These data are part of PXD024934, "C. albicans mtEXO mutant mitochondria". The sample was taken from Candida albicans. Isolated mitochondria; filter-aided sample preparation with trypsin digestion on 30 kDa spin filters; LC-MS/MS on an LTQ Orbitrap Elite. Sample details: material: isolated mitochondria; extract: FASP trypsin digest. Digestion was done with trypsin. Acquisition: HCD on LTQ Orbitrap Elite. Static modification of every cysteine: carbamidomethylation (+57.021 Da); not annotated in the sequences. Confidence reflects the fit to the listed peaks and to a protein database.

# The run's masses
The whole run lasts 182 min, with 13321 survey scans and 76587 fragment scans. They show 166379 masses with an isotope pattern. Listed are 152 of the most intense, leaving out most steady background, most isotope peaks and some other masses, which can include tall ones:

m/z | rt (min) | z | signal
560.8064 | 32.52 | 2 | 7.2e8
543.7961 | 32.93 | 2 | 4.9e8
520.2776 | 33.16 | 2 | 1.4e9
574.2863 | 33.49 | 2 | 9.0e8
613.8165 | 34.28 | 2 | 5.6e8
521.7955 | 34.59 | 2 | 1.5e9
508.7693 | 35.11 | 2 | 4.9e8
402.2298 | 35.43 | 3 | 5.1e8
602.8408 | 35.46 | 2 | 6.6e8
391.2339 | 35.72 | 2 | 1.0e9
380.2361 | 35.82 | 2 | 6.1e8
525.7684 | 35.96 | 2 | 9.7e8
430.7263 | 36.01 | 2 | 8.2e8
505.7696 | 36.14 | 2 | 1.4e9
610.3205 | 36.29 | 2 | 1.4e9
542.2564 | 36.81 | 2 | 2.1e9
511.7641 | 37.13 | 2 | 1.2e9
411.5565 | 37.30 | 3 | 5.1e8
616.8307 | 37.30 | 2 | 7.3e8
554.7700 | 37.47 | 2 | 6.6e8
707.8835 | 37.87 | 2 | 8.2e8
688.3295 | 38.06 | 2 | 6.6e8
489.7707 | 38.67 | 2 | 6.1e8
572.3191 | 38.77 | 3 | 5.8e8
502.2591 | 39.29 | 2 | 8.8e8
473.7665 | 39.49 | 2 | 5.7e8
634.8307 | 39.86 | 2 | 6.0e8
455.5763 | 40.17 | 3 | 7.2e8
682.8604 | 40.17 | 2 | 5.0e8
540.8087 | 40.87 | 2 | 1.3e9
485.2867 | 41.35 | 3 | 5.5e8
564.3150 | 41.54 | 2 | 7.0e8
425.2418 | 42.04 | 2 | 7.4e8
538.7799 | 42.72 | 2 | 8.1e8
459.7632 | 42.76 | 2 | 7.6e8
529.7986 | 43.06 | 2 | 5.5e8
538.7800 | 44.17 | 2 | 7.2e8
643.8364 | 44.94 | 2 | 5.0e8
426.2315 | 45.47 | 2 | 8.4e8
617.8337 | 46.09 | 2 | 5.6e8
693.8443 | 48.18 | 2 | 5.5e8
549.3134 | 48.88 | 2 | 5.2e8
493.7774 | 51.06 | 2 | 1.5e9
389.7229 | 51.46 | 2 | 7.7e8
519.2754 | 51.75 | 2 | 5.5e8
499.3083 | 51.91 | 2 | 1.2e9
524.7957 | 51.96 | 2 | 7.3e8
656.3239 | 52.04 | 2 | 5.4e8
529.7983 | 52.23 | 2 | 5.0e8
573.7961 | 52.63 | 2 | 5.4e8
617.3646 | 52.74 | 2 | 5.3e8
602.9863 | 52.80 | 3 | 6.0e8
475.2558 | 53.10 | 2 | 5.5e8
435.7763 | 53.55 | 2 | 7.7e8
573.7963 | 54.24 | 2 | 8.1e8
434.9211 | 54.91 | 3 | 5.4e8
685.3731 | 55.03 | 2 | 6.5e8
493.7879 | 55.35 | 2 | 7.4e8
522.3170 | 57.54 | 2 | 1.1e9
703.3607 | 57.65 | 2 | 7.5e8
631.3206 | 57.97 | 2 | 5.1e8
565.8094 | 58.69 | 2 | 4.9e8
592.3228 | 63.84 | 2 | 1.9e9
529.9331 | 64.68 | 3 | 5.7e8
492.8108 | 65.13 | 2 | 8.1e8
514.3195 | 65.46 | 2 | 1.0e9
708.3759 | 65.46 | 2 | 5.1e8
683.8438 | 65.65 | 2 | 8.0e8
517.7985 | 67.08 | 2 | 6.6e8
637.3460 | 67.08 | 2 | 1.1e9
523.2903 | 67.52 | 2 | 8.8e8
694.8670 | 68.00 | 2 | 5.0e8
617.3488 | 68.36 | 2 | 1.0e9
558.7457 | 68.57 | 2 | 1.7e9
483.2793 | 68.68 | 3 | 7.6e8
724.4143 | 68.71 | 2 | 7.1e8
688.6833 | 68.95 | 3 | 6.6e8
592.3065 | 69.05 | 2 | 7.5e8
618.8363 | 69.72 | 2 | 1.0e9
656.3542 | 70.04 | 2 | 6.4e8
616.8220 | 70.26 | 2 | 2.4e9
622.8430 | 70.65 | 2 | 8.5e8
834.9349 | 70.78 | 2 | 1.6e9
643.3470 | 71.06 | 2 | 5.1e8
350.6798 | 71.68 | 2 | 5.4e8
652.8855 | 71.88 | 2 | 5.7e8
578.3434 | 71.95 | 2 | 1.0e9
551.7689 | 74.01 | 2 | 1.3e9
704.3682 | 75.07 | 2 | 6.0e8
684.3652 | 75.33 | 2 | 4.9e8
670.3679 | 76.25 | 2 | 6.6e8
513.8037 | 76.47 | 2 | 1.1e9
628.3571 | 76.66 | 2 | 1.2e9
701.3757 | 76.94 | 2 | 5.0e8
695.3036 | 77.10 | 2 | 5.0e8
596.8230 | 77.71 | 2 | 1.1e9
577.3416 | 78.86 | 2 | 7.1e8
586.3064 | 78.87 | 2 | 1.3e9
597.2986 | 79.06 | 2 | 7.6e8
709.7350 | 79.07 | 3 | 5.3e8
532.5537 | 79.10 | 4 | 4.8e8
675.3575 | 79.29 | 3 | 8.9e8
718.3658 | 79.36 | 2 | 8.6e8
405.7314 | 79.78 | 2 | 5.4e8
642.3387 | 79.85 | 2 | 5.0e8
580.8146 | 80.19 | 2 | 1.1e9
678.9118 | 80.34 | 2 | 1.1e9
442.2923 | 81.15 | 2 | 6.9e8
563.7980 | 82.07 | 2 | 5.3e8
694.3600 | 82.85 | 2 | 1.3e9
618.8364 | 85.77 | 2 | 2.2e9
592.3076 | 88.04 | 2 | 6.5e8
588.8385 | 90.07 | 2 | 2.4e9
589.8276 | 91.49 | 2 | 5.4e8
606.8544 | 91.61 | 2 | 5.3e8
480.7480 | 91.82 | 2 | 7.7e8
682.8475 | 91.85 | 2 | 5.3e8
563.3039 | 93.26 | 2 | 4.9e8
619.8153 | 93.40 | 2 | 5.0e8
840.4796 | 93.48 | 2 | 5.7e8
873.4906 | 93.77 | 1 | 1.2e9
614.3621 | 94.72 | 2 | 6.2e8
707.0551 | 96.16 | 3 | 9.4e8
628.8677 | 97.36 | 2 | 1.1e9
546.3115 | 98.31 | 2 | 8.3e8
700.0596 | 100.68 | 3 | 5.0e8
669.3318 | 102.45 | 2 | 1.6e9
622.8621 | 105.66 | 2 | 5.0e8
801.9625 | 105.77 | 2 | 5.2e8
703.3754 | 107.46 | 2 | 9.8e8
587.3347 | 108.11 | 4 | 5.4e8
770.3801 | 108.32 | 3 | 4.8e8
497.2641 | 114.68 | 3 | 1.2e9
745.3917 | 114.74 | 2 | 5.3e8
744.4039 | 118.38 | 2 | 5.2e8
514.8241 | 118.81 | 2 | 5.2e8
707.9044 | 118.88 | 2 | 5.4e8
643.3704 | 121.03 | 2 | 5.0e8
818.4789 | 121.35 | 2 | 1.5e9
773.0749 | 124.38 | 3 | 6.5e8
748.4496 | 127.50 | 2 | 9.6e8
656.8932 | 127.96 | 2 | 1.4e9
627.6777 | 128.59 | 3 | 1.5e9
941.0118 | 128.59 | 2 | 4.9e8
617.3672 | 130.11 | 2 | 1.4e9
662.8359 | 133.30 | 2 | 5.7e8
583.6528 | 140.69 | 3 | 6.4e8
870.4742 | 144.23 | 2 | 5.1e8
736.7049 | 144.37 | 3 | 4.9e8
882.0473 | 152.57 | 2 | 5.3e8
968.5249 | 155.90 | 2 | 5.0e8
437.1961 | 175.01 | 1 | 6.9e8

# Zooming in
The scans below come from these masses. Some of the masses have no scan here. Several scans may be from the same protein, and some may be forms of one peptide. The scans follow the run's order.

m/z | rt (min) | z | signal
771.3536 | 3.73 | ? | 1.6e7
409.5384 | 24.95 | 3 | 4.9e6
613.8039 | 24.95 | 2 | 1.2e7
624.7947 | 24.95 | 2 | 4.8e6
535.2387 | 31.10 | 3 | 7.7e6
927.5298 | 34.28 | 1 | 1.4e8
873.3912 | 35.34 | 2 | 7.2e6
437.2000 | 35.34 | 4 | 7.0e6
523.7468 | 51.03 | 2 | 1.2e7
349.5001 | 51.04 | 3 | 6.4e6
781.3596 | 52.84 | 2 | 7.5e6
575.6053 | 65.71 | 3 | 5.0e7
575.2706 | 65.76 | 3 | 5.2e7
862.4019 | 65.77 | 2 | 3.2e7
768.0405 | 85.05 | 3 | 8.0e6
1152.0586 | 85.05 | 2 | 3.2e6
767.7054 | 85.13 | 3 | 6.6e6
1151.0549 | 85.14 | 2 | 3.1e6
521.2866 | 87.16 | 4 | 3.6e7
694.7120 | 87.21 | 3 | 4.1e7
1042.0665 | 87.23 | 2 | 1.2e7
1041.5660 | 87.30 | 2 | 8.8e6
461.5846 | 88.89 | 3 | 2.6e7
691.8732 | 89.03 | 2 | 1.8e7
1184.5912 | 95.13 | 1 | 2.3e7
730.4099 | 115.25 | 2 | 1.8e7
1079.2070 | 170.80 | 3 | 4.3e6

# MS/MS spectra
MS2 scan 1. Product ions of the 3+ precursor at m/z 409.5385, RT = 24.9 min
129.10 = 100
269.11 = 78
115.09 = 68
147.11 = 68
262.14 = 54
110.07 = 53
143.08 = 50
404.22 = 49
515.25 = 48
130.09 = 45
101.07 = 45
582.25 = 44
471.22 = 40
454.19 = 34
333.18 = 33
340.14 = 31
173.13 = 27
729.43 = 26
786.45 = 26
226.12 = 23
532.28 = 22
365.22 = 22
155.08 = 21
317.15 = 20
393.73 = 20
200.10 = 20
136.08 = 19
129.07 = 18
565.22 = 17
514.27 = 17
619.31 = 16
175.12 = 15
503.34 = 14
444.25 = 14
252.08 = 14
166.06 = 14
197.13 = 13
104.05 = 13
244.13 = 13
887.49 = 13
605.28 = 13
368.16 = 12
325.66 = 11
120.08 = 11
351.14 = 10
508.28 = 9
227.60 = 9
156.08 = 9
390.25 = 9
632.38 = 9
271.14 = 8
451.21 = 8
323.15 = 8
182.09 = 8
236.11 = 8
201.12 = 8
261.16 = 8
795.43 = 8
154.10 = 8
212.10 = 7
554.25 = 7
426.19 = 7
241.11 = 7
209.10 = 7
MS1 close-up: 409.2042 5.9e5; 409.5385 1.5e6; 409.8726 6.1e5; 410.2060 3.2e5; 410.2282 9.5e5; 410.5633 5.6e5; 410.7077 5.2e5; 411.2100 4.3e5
Candidate: MHANQLQAADK
Estimated probability: 0.99
From: Mitochondrial 54S ribosomal protein YmL47 (CAALFM_C201030WA, A0A1D8PG94)
What each peak is:
m/z 101.07: immonium Q
m/z 104.05: immonium M
m/z 110.07: immonium H
m/z 115.09: int. AA-CO
m/z 129.10: y1-H2O
m/z 130.09: y1-NH3
m/z 143.08: int. AA
m/z 147.11: y1
m/z 200.10: int. QA
m/z 209.10: int. HA
m/z 227.60: b4^2
m/z 241.11: a2
m/z 244.13: y2-H2O
m/z 262.14: y2
m/z 269.11: b2
m/z 271.14: int. QAA
m/z 323.15: int. HAN
m/z 333.18: y3
m/z 340.14: b3
m/z 404.22: y4
m/z 426.19: a4
m/z 451.21: int. HANQ
m/z 454.19: b4
m/z 514.27: y5-H2O
m/z 515.25: y5-NH3
m/z 532.28: y5
m/z 554.25: a5
m/z 565.22: b5-NH3
m/z 582.25: b5

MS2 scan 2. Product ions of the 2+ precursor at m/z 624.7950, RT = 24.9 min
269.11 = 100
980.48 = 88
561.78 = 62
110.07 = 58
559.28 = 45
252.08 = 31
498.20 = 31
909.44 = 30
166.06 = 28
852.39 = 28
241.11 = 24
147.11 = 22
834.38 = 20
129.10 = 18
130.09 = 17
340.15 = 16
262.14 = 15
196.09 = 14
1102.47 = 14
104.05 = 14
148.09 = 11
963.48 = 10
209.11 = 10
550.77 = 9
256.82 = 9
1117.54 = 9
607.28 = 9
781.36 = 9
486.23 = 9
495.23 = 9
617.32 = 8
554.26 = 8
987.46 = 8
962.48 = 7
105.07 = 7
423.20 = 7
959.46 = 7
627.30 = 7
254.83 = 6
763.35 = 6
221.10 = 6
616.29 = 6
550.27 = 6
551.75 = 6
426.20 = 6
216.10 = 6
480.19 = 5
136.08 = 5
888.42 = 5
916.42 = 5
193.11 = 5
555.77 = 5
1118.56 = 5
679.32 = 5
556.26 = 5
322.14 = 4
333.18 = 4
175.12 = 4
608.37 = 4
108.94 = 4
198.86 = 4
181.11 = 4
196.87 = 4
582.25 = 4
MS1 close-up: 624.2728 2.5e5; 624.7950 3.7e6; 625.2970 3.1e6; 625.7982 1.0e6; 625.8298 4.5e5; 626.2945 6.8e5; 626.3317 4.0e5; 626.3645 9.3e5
Candidate: unidentified

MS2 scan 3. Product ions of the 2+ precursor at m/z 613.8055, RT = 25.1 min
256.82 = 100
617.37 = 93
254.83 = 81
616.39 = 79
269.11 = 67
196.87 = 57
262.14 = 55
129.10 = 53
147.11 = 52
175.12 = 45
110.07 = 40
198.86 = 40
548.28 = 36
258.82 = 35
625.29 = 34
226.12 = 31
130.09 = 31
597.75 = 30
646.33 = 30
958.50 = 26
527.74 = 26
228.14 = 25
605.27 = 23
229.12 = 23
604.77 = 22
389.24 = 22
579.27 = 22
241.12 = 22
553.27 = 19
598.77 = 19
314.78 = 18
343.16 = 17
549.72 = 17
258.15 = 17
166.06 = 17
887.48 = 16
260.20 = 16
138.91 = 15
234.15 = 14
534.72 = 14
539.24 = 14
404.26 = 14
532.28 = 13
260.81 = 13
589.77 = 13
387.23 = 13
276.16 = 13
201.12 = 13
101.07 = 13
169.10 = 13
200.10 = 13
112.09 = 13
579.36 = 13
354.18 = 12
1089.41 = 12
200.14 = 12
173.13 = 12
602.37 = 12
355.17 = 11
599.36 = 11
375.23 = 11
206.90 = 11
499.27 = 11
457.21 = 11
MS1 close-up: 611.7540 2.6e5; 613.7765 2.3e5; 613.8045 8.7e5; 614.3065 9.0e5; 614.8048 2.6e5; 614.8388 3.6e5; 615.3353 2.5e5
The same neutral mass as scan 1, in a different charge state and at about the same time. Shared peaks include scan 1's b2, y1, y2 and y5.
Candidate: MHANQLQAADK
Estimated probability: 0.98
From: Mitochondrial 54S ribosomal protein YmL47 (CAALFM_C201030WA, A0A1D8PG94)
What each peak is:
m/z 101.07: immonium Q
m/z 110.07: immonium H
m/z 129.10: y1-H2O
m/z 130.09: y1-NH3
m/z 147.11: y1
m/z 262.14: y2
m/z 269.11: b2
m/z 532.28: y5
m/z 548.28: y10^2
m/z 958.50: y9

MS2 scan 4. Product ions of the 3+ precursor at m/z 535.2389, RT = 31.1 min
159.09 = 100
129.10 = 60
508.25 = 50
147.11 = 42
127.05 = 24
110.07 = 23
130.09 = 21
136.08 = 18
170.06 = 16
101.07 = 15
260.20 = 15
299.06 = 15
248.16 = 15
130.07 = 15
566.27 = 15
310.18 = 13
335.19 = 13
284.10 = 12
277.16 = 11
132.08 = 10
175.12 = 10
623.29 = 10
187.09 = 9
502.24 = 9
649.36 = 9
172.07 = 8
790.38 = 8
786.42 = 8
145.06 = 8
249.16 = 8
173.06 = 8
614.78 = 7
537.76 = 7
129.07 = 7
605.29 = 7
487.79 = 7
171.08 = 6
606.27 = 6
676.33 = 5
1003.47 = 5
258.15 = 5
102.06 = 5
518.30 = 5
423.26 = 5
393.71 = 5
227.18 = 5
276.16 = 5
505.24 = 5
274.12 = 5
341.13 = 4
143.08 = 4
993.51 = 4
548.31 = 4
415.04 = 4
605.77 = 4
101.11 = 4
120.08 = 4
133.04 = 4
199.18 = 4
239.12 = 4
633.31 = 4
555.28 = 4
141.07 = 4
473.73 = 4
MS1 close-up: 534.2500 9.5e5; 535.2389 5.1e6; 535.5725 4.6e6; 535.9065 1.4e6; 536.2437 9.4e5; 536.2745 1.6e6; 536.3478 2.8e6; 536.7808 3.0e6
Candidate: GDWNGAGCHTNVSTK
Estimated probability: 0.99
From: Glutamine synthetase (GLN1, A0A1D8PSY1)
What each peak is:
m/z 101.07: int. GA-CO
m/z 101.11: immonium K
m/z 110.07: immonium H
m/z 129.07: int. GA
m/z 129.10: y1-H2O
m/z 130.09: y1-NH3
m/z 133.04: immonium C(cam)
m/z 145.06: a2
m/z 147.11: y1
m/z 159.09: y3-H2O^2
m/z 172.07: int. NG
m/z 173.06: b2
m/z 239.12: int. HT
m/z 248.16: y2
m/z 335.19: y3
m/z 341.13: b3-H2O
m/z 393.71: y7^2
m/z 473.73: y8^2
m/z 502.24: y9^2
m/z 537.76: y10^2
m/z 548.31: y5
m/z 566.27: y11^2
m/z 614.78: y12-NH3^2
m/z 623.29: y12^2
m/z 649.36: y6
m/z 786.42: y7
m/z 1003.47: y9

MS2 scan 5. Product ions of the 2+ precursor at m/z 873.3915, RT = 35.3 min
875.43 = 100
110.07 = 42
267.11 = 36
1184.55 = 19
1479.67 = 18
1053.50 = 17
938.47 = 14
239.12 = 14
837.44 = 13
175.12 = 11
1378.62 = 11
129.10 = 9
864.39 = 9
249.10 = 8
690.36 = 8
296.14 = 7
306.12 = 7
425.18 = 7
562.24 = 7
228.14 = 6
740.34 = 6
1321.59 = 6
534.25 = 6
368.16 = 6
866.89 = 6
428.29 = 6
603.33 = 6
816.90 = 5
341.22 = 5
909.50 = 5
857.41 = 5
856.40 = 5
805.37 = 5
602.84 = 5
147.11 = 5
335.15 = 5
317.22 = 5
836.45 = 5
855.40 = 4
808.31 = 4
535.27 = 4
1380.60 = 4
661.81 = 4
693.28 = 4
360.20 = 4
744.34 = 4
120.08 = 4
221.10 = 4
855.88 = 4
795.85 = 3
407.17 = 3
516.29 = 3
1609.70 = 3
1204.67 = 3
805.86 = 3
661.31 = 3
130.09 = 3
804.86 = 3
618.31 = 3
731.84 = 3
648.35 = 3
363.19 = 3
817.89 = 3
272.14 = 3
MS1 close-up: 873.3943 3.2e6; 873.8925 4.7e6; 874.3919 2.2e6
Candidate: HETGHMDTFSSGVANR
Estimated probability: 0.99
From: Glutamine synthetase (GLN1, A0A1D8PSY1)
What each peak is:
m/z 110.07: immonium H
m/z 120.08: immonium F
m/z 175.12: y1
m/z 228.14: int. GVA
m/z 239.12: a2
m/z 249.10: b2-H2O
m/z 267.11: b2
m/z 272.14: y2-NH3
m/z 296.14: int. TGH
m/z 360.20: y3
m/z 368.16: b3
m/z 407.17: b4-H2O
m/z 425.18: b4
m/z 516.29: y5
m/z 534.25: a5
m/z 562.24: b5
m/z 603.33: y6
m/z 661.31: y12^2
m/z 661.81: y12^2 iso1
m/z 690.36: y7
m/z 693.28: b6
m/z 731.84: y14-NH3^2
m/z 740.34: y14^2
m/z 795.85: y15-H2O^2
m/z 804.86: y15^2
m/z 805.37: y15^2 iso1
m/z 808.31: b7
m/z 837.44: y8
m/z 864.39: precursor-H2O^2
m/z 938.47: y9
m/z 1053.50: y10
m/z 1184.55: y11
m/z 1321.59: y12
m/z 1378.62: y13
m/z 1479.67: y14

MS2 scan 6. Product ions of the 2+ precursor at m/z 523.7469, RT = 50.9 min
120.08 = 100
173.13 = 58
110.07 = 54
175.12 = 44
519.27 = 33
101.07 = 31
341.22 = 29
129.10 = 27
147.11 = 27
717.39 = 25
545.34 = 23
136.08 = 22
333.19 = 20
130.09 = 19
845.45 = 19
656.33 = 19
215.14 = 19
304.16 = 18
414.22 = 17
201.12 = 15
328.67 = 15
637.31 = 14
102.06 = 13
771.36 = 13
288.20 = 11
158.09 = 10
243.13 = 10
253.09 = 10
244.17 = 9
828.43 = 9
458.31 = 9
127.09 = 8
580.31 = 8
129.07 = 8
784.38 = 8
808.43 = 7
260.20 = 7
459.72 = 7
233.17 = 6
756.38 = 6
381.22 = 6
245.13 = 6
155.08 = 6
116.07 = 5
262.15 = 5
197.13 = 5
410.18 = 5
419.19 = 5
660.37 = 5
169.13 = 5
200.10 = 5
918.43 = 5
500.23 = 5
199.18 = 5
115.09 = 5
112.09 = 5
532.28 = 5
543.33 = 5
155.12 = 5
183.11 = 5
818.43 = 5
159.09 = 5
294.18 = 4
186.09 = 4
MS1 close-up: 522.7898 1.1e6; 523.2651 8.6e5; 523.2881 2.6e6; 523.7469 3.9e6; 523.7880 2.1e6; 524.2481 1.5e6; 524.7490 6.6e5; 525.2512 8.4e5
Candidate: GAFDHWASR
Estimated probability: 0.99
From: Mitochondrial 54S ribosomal protein YmL47 (CAALFM_C201030WA, A0A1D8PG94)
What each peak is:
m/z 101.07: a2
m/z 110.07: immonium H
m/z 112.09: immonium R-NH3
m/z 120.08: immonium F
m/z 129.07: b2
m/z 158.09: y1-NH3
m/z 159.09: immonium W
m/z 175.12: y1
m/z 245.13: y2-NH3
m/z 253.09: int. DH
m/z 262.15: y2
m/z 328.67: y5^2
m/z 333.19: y3
m/z 459.72: y7^2
m/z 519.27: y4
m/z 656.33: y5
m/z 771.36: y6
m/z 918.43: y7
Apparently also in the isolation window: SLQGDSGLIR (2+), giving b2 201.12, y2 288.20, y4 458.31, y5 545.34, y6 660.37, y7 717.39, y8 845.45

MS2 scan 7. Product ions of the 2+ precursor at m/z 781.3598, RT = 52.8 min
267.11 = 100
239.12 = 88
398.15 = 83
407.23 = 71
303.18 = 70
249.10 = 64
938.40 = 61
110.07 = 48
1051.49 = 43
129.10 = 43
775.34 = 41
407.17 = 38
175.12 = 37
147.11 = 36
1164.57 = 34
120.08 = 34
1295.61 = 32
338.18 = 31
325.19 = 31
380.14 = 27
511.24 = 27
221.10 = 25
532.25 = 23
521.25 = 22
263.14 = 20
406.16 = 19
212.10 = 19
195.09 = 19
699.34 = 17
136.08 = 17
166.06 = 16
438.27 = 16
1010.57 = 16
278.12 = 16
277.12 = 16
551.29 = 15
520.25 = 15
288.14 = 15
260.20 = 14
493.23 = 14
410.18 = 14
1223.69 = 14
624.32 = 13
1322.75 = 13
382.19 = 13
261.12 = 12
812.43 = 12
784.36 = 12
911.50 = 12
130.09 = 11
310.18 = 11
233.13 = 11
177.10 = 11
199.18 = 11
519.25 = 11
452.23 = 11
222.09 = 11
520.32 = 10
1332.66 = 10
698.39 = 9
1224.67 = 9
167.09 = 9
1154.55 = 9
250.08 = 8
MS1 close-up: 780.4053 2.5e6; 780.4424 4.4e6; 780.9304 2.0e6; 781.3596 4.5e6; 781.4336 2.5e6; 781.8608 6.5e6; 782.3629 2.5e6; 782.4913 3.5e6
Candidate: EHMLLYGADNDQR
Estimated probability: 0.99
From: Glutamine synthetase (GLN1, A0A1D8PSY1)
What each peak is:
m/z 110.07: immonium H
m/z 136.08: immonium Y
m/z 175.12: y1
m/z 239.12: a2
m/z 249.10: b2-H2O
m/z 267.11: b2
m/z 303.18: y2
m/z 380.14: b3-H2O
m/z 398.15: b3
m/z 511.24: b4
m/z 532.25: y4
m/z 624.32: b5
m/z 775.34: y7
m/z 938.40: y8
m/z 1051.49: y9
m/z 1164.57: y10
m/z 1295.61: y11
Apparently also in the isolation window: THVNVVVIGHVDSGK (2+), giving y1 147.11, b3 338.18, b4 452.23, b5 551.29, y7 699.34, y8 812.43, y9 911.50, y10 1010.57, y12 1223.69, y13 1322.75

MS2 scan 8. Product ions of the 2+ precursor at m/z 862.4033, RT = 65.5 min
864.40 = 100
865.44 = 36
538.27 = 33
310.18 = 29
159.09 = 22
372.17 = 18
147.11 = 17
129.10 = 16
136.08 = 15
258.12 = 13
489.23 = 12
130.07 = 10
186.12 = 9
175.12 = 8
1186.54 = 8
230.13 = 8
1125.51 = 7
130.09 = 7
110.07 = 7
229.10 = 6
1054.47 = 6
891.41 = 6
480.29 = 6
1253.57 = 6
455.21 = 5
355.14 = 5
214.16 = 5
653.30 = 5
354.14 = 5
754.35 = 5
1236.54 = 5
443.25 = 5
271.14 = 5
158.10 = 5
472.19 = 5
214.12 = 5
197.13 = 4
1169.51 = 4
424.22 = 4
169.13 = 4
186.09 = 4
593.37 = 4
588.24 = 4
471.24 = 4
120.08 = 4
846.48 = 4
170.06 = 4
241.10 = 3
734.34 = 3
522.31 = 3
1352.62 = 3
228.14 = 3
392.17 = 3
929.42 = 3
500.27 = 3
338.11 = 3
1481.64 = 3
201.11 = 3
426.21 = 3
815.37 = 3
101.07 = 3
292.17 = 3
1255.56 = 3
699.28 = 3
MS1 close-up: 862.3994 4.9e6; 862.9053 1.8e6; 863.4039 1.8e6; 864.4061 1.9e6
Candidate: WANVQAYHTDPMYK
Estimated probability: 0.99
From: Mitochondrial 54S ribosomal protein YmL47 (CAALFM_C201030WA, A0A1D8PG94)
What each peak is:
m/z 101.07: immonium Q
m/z 110.07: immonium H
m/z 129.10: y1-H2O
m/z 130.09: y1-NH3
m/z 136.08: immonium Y
m/z 147.11: y1
m/z 159.09: immonium W
m/z 186.09: int. AN
m/z 186.12: int. NV-CO
m/z 201.11: int. PM-CO
m/z 214.12: int. NV
m/z 228.14: int. VQ
m/z 229.10: int. PM
m/z 230.13: a2
m/z 258.12: b2
m/z 292.17: y2-H2O
m/z 310.18: y2
m/z 354.14: int. HTD
m/z 355.14: b3-NH3
m/z 372.17: b3
m/z 392.17: int. PMY
m/z 443.25: a4
m/z 471.24: b4
m/z 538.27: y4
m/z 653.30: y5
m/z 754.35: y6
m/z 891.41: y7
m/z 1054.47: y8
m/z 1125.51: y9
m/z 1169.51: b10-NH3
m/z 1186.54: b10
m/z 1236.54: y10-NH3
m/z 1253.57: y10

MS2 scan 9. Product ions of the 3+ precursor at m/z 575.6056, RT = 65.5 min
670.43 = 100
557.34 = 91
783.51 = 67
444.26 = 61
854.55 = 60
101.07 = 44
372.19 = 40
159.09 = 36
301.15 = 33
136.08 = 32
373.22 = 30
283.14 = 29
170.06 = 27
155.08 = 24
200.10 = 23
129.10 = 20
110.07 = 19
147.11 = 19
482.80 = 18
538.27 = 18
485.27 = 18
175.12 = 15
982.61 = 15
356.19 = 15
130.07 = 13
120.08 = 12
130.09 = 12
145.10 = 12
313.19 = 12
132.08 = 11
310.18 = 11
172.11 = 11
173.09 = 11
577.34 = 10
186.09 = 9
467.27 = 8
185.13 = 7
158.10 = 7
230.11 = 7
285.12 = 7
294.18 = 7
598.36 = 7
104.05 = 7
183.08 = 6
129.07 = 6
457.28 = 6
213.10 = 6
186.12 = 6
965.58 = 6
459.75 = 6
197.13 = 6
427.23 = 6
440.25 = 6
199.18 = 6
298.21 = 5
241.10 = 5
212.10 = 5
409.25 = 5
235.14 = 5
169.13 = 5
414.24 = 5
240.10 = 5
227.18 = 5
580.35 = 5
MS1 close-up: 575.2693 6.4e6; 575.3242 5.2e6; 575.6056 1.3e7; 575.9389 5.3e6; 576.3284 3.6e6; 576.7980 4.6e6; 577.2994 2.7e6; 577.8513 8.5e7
Candidate: WANVQAYHTDPMYK with an M+1 precursor
Estimated probability: 0.60
Other candidates: anything else - 0.40
From: Mitochondrial 54S ribosomal protein YmL47 (CAALFM_C201030WA, A0A1D8PG94), if the peptide is right
What each peak is:
m/z 101.07: immonium Q
m/z 104.05: immonium M
m/z 110.07: immonium H
m/z 129.10: y1-H2O
m/z 130.09: y1-NH3
m/z 136.08: immonium Y
m/z 147.11: y1
m/z 159.09: immonium W
m/z 310.18: y2
m/z 538.27: y4

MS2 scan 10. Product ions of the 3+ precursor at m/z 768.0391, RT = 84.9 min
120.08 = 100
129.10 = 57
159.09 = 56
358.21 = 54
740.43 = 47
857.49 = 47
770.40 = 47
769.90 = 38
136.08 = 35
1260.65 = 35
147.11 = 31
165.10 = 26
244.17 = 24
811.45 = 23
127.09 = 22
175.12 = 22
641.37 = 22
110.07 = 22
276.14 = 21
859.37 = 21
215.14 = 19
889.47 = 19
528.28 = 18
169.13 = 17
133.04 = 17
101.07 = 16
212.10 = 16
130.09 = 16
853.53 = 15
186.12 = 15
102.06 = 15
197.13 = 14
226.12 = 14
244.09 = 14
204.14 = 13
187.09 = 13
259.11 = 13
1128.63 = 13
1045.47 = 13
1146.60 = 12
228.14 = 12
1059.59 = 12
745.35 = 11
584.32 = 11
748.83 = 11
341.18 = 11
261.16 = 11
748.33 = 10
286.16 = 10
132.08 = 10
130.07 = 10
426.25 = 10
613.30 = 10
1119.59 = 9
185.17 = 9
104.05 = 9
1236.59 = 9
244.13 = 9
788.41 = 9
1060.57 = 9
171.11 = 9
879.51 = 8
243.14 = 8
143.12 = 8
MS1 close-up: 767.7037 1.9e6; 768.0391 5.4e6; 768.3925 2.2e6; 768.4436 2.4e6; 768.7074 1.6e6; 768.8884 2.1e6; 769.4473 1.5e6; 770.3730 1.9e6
Candidate: KGDNIIVLNECWNNDGTPNK with an M+1 precursor
Estimated probability: 0.95
From: Glutamine synthetase (GLN1, A0A1D8PSY1)
What each peak is:
m/z 102.06: immonium E
m/z 129.10: y1-H2O
m/z 130.09: y1-NH3
m/z 133.04: immonium C(cam)
m/z 147.11: y1
m/z 159.09: immonium W
m/z 186.12: b2
m/z 244.13: y2-NH3
m/z 261.16: y2
m/z 341.18: y3-NH3
m/z 358.21: y3
m/z 528.28: b5
m/z 613.30: y6-H2O
m/z 641.37: b6
m/z 740.43: b7
m/z 745.35: y7
m/z 1045.47: y9

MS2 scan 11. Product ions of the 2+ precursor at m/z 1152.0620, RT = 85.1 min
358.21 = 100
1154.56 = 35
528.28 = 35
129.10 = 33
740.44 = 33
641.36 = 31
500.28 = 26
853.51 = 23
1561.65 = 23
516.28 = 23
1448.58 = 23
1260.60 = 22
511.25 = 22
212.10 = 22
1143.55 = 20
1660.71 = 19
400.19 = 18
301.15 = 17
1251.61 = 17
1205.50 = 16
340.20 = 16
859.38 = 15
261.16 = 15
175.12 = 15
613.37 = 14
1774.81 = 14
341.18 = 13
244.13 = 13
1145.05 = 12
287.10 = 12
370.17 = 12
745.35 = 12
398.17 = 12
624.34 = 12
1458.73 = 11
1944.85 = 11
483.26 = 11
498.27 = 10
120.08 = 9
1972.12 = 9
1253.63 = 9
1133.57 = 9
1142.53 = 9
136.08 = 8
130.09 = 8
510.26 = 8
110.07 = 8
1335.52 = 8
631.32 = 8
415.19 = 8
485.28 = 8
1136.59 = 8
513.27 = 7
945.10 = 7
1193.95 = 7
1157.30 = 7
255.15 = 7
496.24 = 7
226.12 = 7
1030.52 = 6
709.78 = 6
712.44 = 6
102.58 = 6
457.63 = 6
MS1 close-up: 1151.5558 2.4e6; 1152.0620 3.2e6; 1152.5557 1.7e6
Candidate: KGDNIIVLNECWNNDGTPNK with an M+2 precursor
Estimated probability: 0.99
From: Glutamine synthetase (GLN1, A0A1D8PSY1)
What each peak is:
m/z 129.10: y1-H2O
m/z 130.09: y1-NH3
m/z 212.10: int. PN
m/z 244.13: y2-NH3
m/z 261.16: y2
m/z 287.10: int. GDN
m/z 301.15: b3
m/z 340.20: y3-H2O
m/z 341.18: y3-NH3
m/z 358.21: y3
m/z 370.17: int. GTPN
m/z 398.17: b4-NH3
m/z 400.19: int. GDNI
m/z 415.19: b4
m/z 498.27: y5-H2O
m/z 500.28: a5
m/z 510.26: b5-H2O
m/z 511.25: b5-NH3
m/z 516.28: y5
m/z 528.28: b5
m/z 613.37: a6
m/z 624.34: b6-NH3
m/z 641.36: b6
m/z 712.44: a7
m/z 740.44: b7
m/z 745.35: y7
m/z 853.51: b8
m/z 859.38: y8
m/z 1142.53: precursor-NH3^2
m/z 1205.50: y10
m/z 1448.58: y12
m/z 1561.65: y13
m/z 1660.71: y14

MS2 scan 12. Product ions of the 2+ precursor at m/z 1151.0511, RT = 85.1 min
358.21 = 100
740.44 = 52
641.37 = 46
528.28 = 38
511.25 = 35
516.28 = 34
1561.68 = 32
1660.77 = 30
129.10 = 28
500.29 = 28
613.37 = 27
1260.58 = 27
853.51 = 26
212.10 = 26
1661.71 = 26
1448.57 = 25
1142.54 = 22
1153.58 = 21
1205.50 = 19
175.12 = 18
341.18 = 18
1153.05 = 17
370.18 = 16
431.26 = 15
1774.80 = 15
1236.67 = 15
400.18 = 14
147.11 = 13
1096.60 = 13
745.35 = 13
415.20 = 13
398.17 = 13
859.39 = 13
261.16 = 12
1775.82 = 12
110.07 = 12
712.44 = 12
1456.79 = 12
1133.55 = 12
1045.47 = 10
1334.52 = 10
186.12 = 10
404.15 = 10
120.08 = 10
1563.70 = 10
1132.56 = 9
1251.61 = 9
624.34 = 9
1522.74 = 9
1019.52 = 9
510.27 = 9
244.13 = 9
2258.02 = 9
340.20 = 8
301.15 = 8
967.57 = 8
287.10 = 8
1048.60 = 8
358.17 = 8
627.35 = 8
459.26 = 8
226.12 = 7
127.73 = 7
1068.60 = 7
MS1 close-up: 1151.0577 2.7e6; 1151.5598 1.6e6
Candidate: KGDNIIVLNECWNNDGTPNK
Estimated probability: 0.99
From: Glutamine synthetase (GLN1, A0A1D8PSY1)
What each peak is:
m/z 129.10: y1-H2O
m/z 147.11: y1
m/z 186.12: b2
m/z 212.10: int. PN
m/z 244.13: y2-NH3
m/z 261.16: y2
m/z 287.10: int. GDN
m/z 301.15: b3
m/z 341.18: y3-NH3
m/z 358.21: y3
m/z 370.18: int. GTPN
m/z 398.17: b4-NH3
m/z 400.18: int. GDNI
m/z 415.20: b4
m/z 459.26: y4
m/z 500.29: a5
m/z 510.27: b5-H2O
m/z 511.25: b5-NH3
m/z 516.28: y5
m/z 528.28: b5
m/z 613.37: a6
m/z 624.34: b6-NH3
m/z 641.37: b6
m/z 712.44: a7
m/z 740.44: b7
m/z 745.35: y7
m/z 853.51: b8
m/z 859.39: y8
m/z 967.57: b9
m/z 1045.47: y9
m/z 1096.60: b10
m/z 1142.54: precursor-NH3^2
m/z 1205.50: y10
m/z 1334.52: y11
m/z 1448.57: y12
m/z 1561.68: y13
m/z 1660.77: y14

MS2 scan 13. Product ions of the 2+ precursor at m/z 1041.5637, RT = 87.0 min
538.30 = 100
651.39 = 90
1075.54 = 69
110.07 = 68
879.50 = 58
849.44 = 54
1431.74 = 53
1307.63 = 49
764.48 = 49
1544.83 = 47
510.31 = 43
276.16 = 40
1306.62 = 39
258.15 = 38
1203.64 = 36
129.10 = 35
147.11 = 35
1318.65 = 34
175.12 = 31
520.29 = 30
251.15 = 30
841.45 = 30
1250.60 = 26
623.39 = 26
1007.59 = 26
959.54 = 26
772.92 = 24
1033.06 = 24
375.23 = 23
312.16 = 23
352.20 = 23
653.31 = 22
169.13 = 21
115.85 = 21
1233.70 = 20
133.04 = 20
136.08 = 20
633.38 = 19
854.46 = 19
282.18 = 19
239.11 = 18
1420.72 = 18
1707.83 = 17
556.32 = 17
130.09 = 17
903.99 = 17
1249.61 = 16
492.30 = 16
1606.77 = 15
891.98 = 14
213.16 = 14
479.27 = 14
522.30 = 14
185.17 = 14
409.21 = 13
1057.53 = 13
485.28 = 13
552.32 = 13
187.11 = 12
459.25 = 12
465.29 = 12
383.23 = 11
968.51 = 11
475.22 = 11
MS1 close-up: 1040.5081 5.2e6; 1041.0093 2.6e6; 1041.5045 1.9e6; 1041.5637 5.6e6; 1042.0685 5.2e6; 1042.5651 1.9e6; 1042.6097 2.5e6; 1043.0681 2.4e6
Candidate: VSLTHLIDKPEPVDYVEK
Estimated probability: 0.99
From: Mitochondrial 54S ribosomal protein YmL47 (CAALFM_C201030WA, A0A1D8PG94)
What each peak is:
m/z 110.07: immonium H
m/z 129.10: y1-H2O
m/z 130.09: y1-NH3
m/z 136.08: immonium Y
m/z 147.11: y1
m/z 187.11: b2
m/z 239.11: int. TH
m/z 251.15: int. HL
m/z 258.15: y2-H2O
m/z 276.16: y2
m/z 282.18: b3-H2O
m/z 312.16: int. PVD
m/z 352.20: int. LTH
m/z 375.23: y3
m/z 383.23: b4-H2O
m/z 465.29: int. LTHL
m/z 475.22: int. PVDY
m/z 479.27: int. HLID
m/z 510.31: a5
m/z 520.29: b5-H2O
m/z 538.30: b5
m/z 623.39: a6
m/z 633.38: b6-H2O
m/z 651.39: b6
m/z 653.31: y5
m/z 764.48: b7
m/z 772.92: b14^2
m/z 841.45: y14^2
m/z 849.44: y7
m/z 854.46: b15^2
m/z 879.50: b8
m/z 891.98: y15^2
m/z 903.99: b16^2
m/z 968.51: b17^2
m/z 1007.59: b9
m/z 1033.06: precursor-NH3^2
m/z 1057.53: y9-H2O
m/z 1075.54: y9
m/z 1203.64: y10
m/z 1233.70: b11
m/z 1318.65: y11
m/z 1431.74: y12
m/z 1544.83: b14

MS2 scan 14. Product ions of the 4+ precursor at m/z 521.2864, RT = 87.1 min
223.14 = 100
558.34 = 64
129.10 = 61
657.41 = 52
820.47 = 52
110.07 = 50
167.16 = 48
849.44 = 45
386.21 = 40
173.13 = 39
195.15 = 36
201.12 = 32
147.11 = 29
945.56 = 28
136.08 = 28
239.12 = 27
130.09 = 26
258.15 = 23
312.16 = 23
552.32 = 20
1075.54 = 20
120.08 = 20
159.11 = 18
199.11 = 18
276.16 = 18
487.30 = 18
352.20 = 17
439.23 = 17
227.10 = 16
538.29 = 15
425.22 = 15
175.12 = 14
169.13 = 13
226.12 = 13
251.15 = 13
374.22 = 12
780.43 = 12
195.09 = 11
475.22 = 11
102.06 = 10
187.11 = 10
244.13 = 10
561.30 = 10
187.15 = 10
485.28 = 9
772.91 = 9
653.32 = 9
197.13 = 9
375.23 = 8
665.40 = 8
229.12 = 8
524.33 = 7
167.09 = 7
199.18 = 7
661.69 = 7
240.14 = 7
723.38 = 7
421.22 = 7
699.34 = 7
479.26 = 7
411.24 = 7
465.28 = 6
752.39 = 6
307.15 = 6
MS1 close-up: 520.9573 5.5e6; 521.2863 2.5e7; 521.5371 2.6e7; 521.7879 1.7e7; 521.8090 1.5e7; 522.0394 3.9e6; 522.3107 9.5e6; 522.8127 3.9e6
The same neutral mass as scan 13, in a different charge state and at about the same time. Shared peaks include scan 13's b2, b14^2, y1, y2, y3, y5, y7 and y9.
Candidate: VSLTHLIDKPEPVDYVEK
Estimated probability: 0.99
From: Mitochondrial 54S ribosomal protein YmL47 (CAALFM_C201030WA, A0A1D8PG94)
What each peak is:
m/z 102.06: immonium E
m/z 110.07: immonium H
m/z 129.10: y1-H2O
m/z 130.09: y1-NH3
m/z 136.08: immonium Y
m/z 147.11: y1
m/z 159.11: a2
m/z 187.11: b2
m/z 258.15: y2-H2O
m/z 276.16: y2
m/z 312.16: int. PVD
m/z 352.20: int. LTH
m/z 375.23: y3
m/z 425.22: y7^2
m/z 439.23: int. SLTH
m/z 465.28: int. LTHL
m/z 475.22: int. PVDY
m/z 479.26: int. HLID
m/z 561.30: y14^3
m/z 653.32: y5
m/z 661.69: y17^3
m/z 752.39: y6
m/z 772.91: b14^2
m/z 849.44: y7
m/z 1075.54: y9

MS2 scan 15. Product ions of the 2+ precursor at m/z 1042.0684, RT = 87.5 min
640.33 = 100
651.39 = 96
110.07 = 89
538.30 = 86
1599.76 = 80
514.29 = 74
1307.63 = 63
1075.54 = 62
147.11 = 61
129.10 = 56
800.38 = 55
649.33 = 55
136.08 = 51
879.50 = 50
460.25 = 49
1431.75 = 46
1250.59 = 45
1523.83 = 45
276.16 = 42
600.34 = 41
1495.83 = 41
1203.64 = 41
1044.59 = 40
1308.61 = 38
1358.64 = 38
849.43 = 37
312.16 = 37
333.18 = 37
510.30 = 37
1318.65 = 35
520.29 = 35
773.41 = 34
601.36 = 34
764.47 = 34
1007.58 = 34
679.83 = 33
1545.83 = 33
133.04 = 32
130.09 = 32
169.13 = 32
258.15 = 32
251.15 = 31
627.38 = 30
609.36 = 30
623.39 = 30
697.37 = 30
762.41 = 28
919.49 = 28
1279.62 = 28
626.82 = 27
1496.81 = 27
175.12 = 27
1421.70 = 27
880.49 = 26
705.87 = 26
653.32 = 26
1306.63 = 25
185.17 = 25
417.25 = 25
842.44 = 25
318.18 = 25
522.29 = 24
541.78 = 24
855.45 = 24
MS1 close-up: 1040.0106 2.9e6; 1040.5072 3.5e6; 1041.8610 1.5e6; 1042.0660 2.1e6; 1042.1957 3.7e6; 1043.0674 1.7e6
Candidate: VSLTHLIDKPEPVDYVEK with an M+1 precursor
Estimated probability: 0.99
From: Mitochondrial 54S ribosomal protein YmL47 (CAALFM_C201030WA, A0A1D8PG94)
What each peak is:
m/z 110.07: immonium H
m/z 129.10: y1-H2O
m/z 130.09: y1-NH3
m/z 136.08: immonium Y
m/z 147.11: y1
m/z 258.15: y2-H2O
m/z 276.16: y2
m/z 312.16: int. PVD
m/z 510.30: a5
m/z 520.29: b5-H2O
m/z 538.30: b5
m/z 623.39: a6
m/z 651.39: b6
m/z 653.32: y5
m/z 764.47: b7
m/z 849.43: y7
m/z 879.50: b8
m/z 1007.58: b9
m/z 1075.54: y9
m/z 1203.64: y10
m/z 1318.65: y11
m/z 1431.75: y12

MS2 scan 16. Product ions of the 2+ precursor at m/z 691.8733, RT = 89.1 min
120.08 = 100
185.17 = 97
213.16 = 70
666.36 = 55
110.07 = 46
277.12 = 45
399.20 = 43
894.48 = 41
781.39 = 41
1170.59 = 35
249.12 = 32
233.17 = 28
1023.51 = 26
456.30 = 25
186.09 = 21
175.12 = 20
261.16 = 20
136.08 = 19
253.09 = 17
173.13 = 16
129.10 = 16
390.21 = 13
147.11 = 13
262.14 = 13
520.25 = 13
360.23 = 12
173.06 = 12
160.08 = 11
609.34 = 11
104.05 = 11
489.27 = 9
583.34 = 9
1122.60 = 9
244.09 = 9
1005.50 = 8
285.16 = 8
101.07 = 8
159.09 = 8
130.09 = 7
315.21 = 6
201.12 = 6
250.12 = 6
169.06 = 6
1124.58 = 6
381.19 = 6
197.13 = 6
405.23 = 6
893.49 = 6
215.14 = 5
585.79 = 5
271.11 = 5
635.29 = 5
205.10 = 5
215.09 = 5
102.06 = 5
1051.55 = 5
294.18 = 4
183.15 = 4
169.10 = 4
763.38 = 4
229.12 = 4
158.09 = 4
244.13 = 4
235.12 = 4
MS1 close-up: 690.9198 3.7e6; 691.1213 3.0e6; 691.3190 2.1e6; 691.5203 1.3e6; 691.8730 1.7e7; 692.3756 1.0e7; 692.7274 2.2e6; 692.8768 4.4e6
Candidate: VLFEIDGPIHDK
Estimated probability: 0.99
From: Mitochondrial 54S ribosomal protein YmL47 (CAALFM_C201030WA, A0A1D8PG94)
What each peak is:
m/z 102.06: immonium E
m/z 110.07: immonium H
m/z 120.08: immonium F
m/z 129.10: y1-H2O
m/z 130.09: y1-NH3
m/z 147.11: y1
m/z 173.06: int. DG
m/z 185.17: a2
m/z 201.12: int. ID-CO
m/z 213.16: b2
m/z 229.12: int. ID
m/z 233.17: int. LF-CO
m/z 244.13: y2-H2O
m/z 249.12: int. FE-CO
m/z 253.09: int. HD
m/z 261.16: int. LF
m/z 262.14: y2
m/z 277.12: int. FE
m/z 360.23: b3
m/z 381.19: y3-H2O
m/z 390.21: int. LFE
m/z 399.20: y3
m/z 405.23: int. GPIH
m/z 489.27: b4
m/z 585.79: y10^2
m/z 609.34: y5
m/z 666.36: y6
m/z 763.38: y7-H2O
m/z 781.39: y7
m/z 894.48: y8
m/z 1005.50: y9-H2O
m/z 1023.51: y9
m/z 1170.59: y10

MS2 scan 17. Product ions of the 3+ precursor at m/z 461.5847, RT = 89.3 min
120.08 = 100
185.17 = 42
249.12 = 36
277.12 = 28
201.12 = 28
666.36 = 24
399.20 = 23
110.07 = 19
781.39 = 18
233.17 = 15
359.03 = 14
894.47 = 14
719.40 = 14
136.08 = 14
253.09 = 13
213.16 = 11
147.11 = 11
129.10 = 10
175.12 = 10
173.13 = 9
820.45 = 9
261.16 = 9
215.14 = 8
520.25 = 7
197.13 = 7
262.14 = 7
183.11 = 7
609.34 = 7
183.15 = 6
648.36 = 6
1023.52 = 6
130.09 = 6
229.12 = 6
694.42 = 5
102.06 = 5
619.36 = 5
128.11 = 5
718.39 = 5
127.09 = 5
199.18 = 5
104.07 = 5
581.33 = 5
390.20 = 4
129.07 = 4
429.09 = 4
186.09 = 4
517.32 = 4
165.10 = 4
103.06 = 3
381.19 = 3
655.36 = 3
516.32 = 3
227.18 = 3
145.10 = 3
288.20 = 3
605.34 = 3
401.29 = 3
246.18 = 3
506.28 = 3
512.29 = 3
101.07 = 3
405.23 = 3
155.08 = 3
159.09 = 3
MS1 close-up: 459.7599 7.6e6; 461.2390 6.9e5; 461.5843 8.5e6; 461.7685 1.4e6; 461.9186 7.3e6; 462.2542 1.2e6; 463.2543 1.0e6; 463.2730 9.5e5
Same neutral mass as scan 16, at another charge and at about the same time. Recurring here: that scan's y1, y2, y3, y5, y6, y7, y8 and y9.
Candidate: VLFEIDGPIHDK
Estimated probability: 0.99
From: Mitochondrial 54S ribosomal protein YmL47 (CAALFM_C201030WA, A0A1D8PG94)
What each peak is:
m/z 102.06: immonium E
m/z 110.07: immonium H
m/z 120.08: immonium F
m/z 127.09: int. GP-CO
m/z 129.10: y1-H2O
m/z 130.09: y1-NH3
m/z 147.11: y1
m/z 155.08: int. GP
m/z 185.17: a2
m/z 201.12: int. ID-CO
m/z 213.16: b2
m/z 229.12: int. ID
m/z 233.17: int. LF-CO
m/z 249.12: int. FE-CO
m/z 253.09: int. HD
m/z 261.16: int. LF
m/z 262.14: y2
m/z 277.12: int. FE
m/z 381.19: y3-H2O
m/z 390.20: int. LFE
m/z 399.20: y3
m/z 405.23: int. GPIH
m/z 512.29: y4
m/z 609.34: y5
m/z 666.36: y6
m/z 781.39: y7
m/z 894.47: y8
m/z 1023.52: y9

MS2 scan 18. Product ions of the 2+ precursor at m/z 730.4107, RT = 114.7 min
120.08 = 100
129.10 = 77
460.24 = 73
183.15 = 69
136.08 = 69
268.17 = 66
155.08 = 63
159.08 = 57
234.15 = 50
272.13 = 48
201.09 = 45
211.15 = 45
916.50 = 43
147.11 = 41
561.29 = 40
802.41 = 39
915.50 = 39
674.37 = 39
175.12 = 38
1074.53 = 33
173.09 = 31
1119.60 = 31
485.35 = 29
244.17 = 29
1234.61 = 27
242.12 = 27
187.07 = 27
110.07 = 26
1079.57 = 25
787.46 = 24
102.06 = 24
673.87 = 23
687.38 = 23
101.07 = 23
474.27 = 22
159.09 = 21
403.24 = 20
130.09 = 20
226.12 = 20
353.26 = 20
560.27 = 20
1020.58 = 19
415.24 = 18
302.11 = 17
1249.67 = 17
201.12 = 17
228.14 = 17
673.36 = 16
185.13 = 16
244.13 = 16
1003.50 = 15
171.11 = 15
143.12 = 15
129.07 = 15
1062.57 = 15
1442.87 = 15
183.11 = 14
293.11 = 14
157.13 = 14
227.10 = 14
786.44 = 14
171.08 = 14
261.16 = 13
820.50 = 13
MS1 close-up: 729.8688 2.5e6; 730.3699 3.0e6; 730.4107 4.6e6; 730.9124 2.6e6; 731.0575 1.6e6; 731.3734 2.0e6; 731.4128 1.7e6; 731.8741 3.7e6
Candidate: LPGLYEIITPESK
Estimated probability: 0.99
From: Mitochondrial 54S ribosomal protein YmL47 (CAALFM_C201030WA, A0A1D8PG94)
What each peak is:
m/z 102.06: immonium E
m/z 129.10: y1-H2O
m/z 130.09: y1-NH3
m/z 136.08: immonium Y
m/z 147.11: y1
m/z 183.15: a2
m/z 211.15: b2
m/z 234.15: y2
m/z 268.17: b3
m/z 460.24: y4
m/z 560.27: int. PGLYE
m/z 561.29: y5
m/z 673.36: b6
m/z 673.87: y12^2
m/z 674.37: y6
m/z 786.44: b7
m/z 787.46: y7
m/z 916.50: y8
m/z 1079.57: y9
m/z 1249.67: y11
Apparently also in the isolation window: DADGNFQPILVAETAYPIKK (3+), giving b2 187.07, y4 485.35, y7 820.50, y9 1020.58, y13 1442.87

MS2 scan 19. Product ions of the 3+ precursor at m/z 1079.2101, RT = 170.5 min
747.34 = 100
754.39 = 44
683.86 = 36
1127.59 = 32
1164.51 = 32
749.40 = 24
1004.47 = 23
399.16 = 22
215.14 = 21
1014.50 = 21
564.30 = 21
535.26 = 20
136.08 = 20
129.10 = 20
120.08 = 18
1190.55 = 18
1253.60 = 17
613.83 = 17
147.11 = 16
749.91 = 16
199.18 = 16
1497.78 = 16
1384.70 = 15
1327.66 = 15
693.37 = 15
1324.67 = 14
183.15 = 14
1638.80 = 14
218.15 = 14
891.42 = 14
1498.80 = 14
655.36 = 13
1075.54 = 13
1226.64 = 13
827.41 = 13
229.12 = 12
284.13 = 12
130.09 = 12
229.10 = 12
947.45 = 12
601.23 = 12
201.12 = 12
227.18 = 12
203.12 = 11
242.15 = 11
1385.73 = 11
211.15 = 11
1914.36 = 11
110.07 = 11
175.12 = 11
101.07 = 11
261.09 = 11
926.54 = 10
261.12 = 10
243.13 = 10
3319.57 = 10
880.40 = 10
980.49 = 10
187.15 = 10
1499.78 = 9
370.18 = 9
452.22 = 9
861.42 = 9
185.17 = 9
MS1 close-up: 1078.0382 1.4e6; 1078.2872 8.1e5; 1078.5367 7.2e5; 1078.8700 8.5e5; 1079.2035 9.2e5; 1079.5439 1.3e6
Candidate: RPASNIDPYLVTGIMVETICGSIPDADMAK with an M+1 precursor
Estimated probability: 0.90
From: Glutamine synthetase (GLN1, A0A1D8PSY1)
What each peak is:
m/z 129.10: y1-H2O
m/z 130.09: y1-NH3
m/z 136.08: immonium Y
m/z 147.11: y1
m/z 183.15: int. IP-CO
m/z 187.15: int. TI-CO
m/z 201.12: y2-NH3
m/z 211.15: int. IP
m/z 215.14: int. TI
m/z 218.15: y2
m/z 229.12: int. ID
m/z 261.12: int. PY
m/z 284.13: int. PDA
m/z 370.18: int. PASN
m/z 535.26: y5
m/z 564.30: b10^2
m/z 601.23: int. PDADMA
m/z 613.83: b11^2
m/z 655.36: b12-H2O^2
m/z 683.86: b13-H2O^2
m/z 747.34: y7
m/z 749.40: b14^2
m/z 754.39: b7
m/z 947.45: y9
m/z 1004.47: y10
m/z 1014.50: b9
m/z 1127.59: b10
m/z 1164.51: y11
m/z 1226.64: b11
m/z 1384.70: b13
m/z 1497.78: b14

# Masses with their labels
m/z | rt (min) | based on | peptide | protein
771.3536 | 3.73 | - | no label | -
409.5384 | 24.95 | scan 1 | MHANQLQAADK | Mitochondrial 54S ribosomal protein YmL47 (A0A1D8PG94)
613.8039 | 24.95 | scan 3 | MHANQLQAADK | Mitochondrial 54S ribosomal protein YmL47 (A0A1D8PG94)
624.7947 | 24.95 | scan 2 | no label | -
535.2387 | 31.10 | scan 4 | GDWNGAGCHTNVSTK | GLN1
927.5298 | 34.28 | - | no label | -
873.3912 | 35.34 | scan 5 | HETGHMDTFSSGVANR | GLN1
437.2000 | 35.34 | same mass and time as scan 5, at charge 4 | HETGHMDTFSSGVANR | GLN1
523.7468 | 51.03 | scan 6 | GAFDHWASR | Mitochondrial 54S ribosomal protein YmL47 (A0A1D8PG94)
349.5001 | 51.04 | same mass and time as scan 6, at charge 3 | GAFDHWASR | Mitochondrial 54S ribosomal protein YmL47 (A0A1D8PG94)
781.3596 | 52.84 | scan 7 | EHMLLYGADNDQR | GLN1
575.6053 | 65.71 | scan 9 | WANVQAYHTDPMYK with an M+1 precursor (uncertain) | Mitochondrial 54S ribosomal protein YmL47 (A0A1D8PG94), if the peptide is right
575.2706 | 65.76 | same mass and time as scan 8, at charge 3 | WANVQAYHTDPMYK | Mitochondrial 54S ribosomal protein YmL47 (A0A1D8PG94)
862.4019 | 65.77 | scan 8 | WANVQAYHTDPMYK | Mitochondrial 54S ribosomal protein YmL47 (A0A1D8PG94)
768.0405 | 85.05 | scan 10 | KGDNIIVLNECWNNDGTPNK with an M+1 precursor | GLN1
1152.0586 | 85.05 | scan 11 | KGDNIIVLNECWNNDGTPNK with an M+2 precursor | GLN1
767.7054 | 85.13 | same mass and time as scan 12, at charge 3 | KGDNIIVLNECWNNDGTPNK | GLN1
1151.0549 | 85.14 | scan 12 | KGDNIIVLNECWNNDGTPNK | GLN1
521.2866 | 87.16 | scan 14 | VSLTHLIDKPEPVDYVEK | Mitochondrial 54S ribosomal protein YmL47 (A0A1D8PG94)
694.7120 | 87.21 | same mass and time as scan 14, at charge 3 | VSLTHLIDKPEPVDYVEK | Mitochondrial 54S ribosomal protein YmL47 (A0A1D8PG94)
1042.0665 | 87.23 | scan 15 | VSLTHLIDKPEPVDYVEK with an M+1 precursor | Mitochondrial 54S ribosomal protein YmL47 (A0A1D8PG94)
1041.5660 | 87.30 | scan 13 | VSLTHLIDKPEPVDYVEK | Mitochondrial 54S ribosomal protein YmL47 (A0A1D8PG94)
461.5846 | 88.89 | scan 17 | VLFEIDGPIHDK | Mitochondrial 54S ribosomal protein YmL47 (A0A1D8PG94)
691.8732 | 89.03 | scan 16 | VLFEIDGPIHDK | Mitochondrial 54S ribosomal protein YmL47 (A0A1D8PG94)
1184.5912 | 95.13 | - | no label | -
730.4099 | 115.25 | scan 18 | LPGLYEIITPESK | Mitochondrial 54S ribosomal protein YmL47 (A0A1D8PG94)
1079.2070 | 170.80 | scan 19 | RPASNIDPYLVTGIMVETICGSIPDADMAK with an M+1 precursor | GLN1

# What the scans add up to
- Scans 1, 3, 6, 8, 13, 14, 15, 16, 17 and 18: 6 peptides of Mitochondrial 54S ribosomal protein YmL47 (CAALFM_C201030WA, A0A1D8PG94). These scans cover residues 69-79, 116-124, 130-141, 154-166, 169-186 and 195-208 of its 213 residues. Scan 9 may belong here too.
- Scans 4, 5, 7, 10, 11, 12 and 19: 5 peptides of Glutamine synthetase (GLN1, A0A1D8PSY1). These scans cover residues 88-107, 242-256, 280-292, 297-312 and 334-363 of its 373 residues.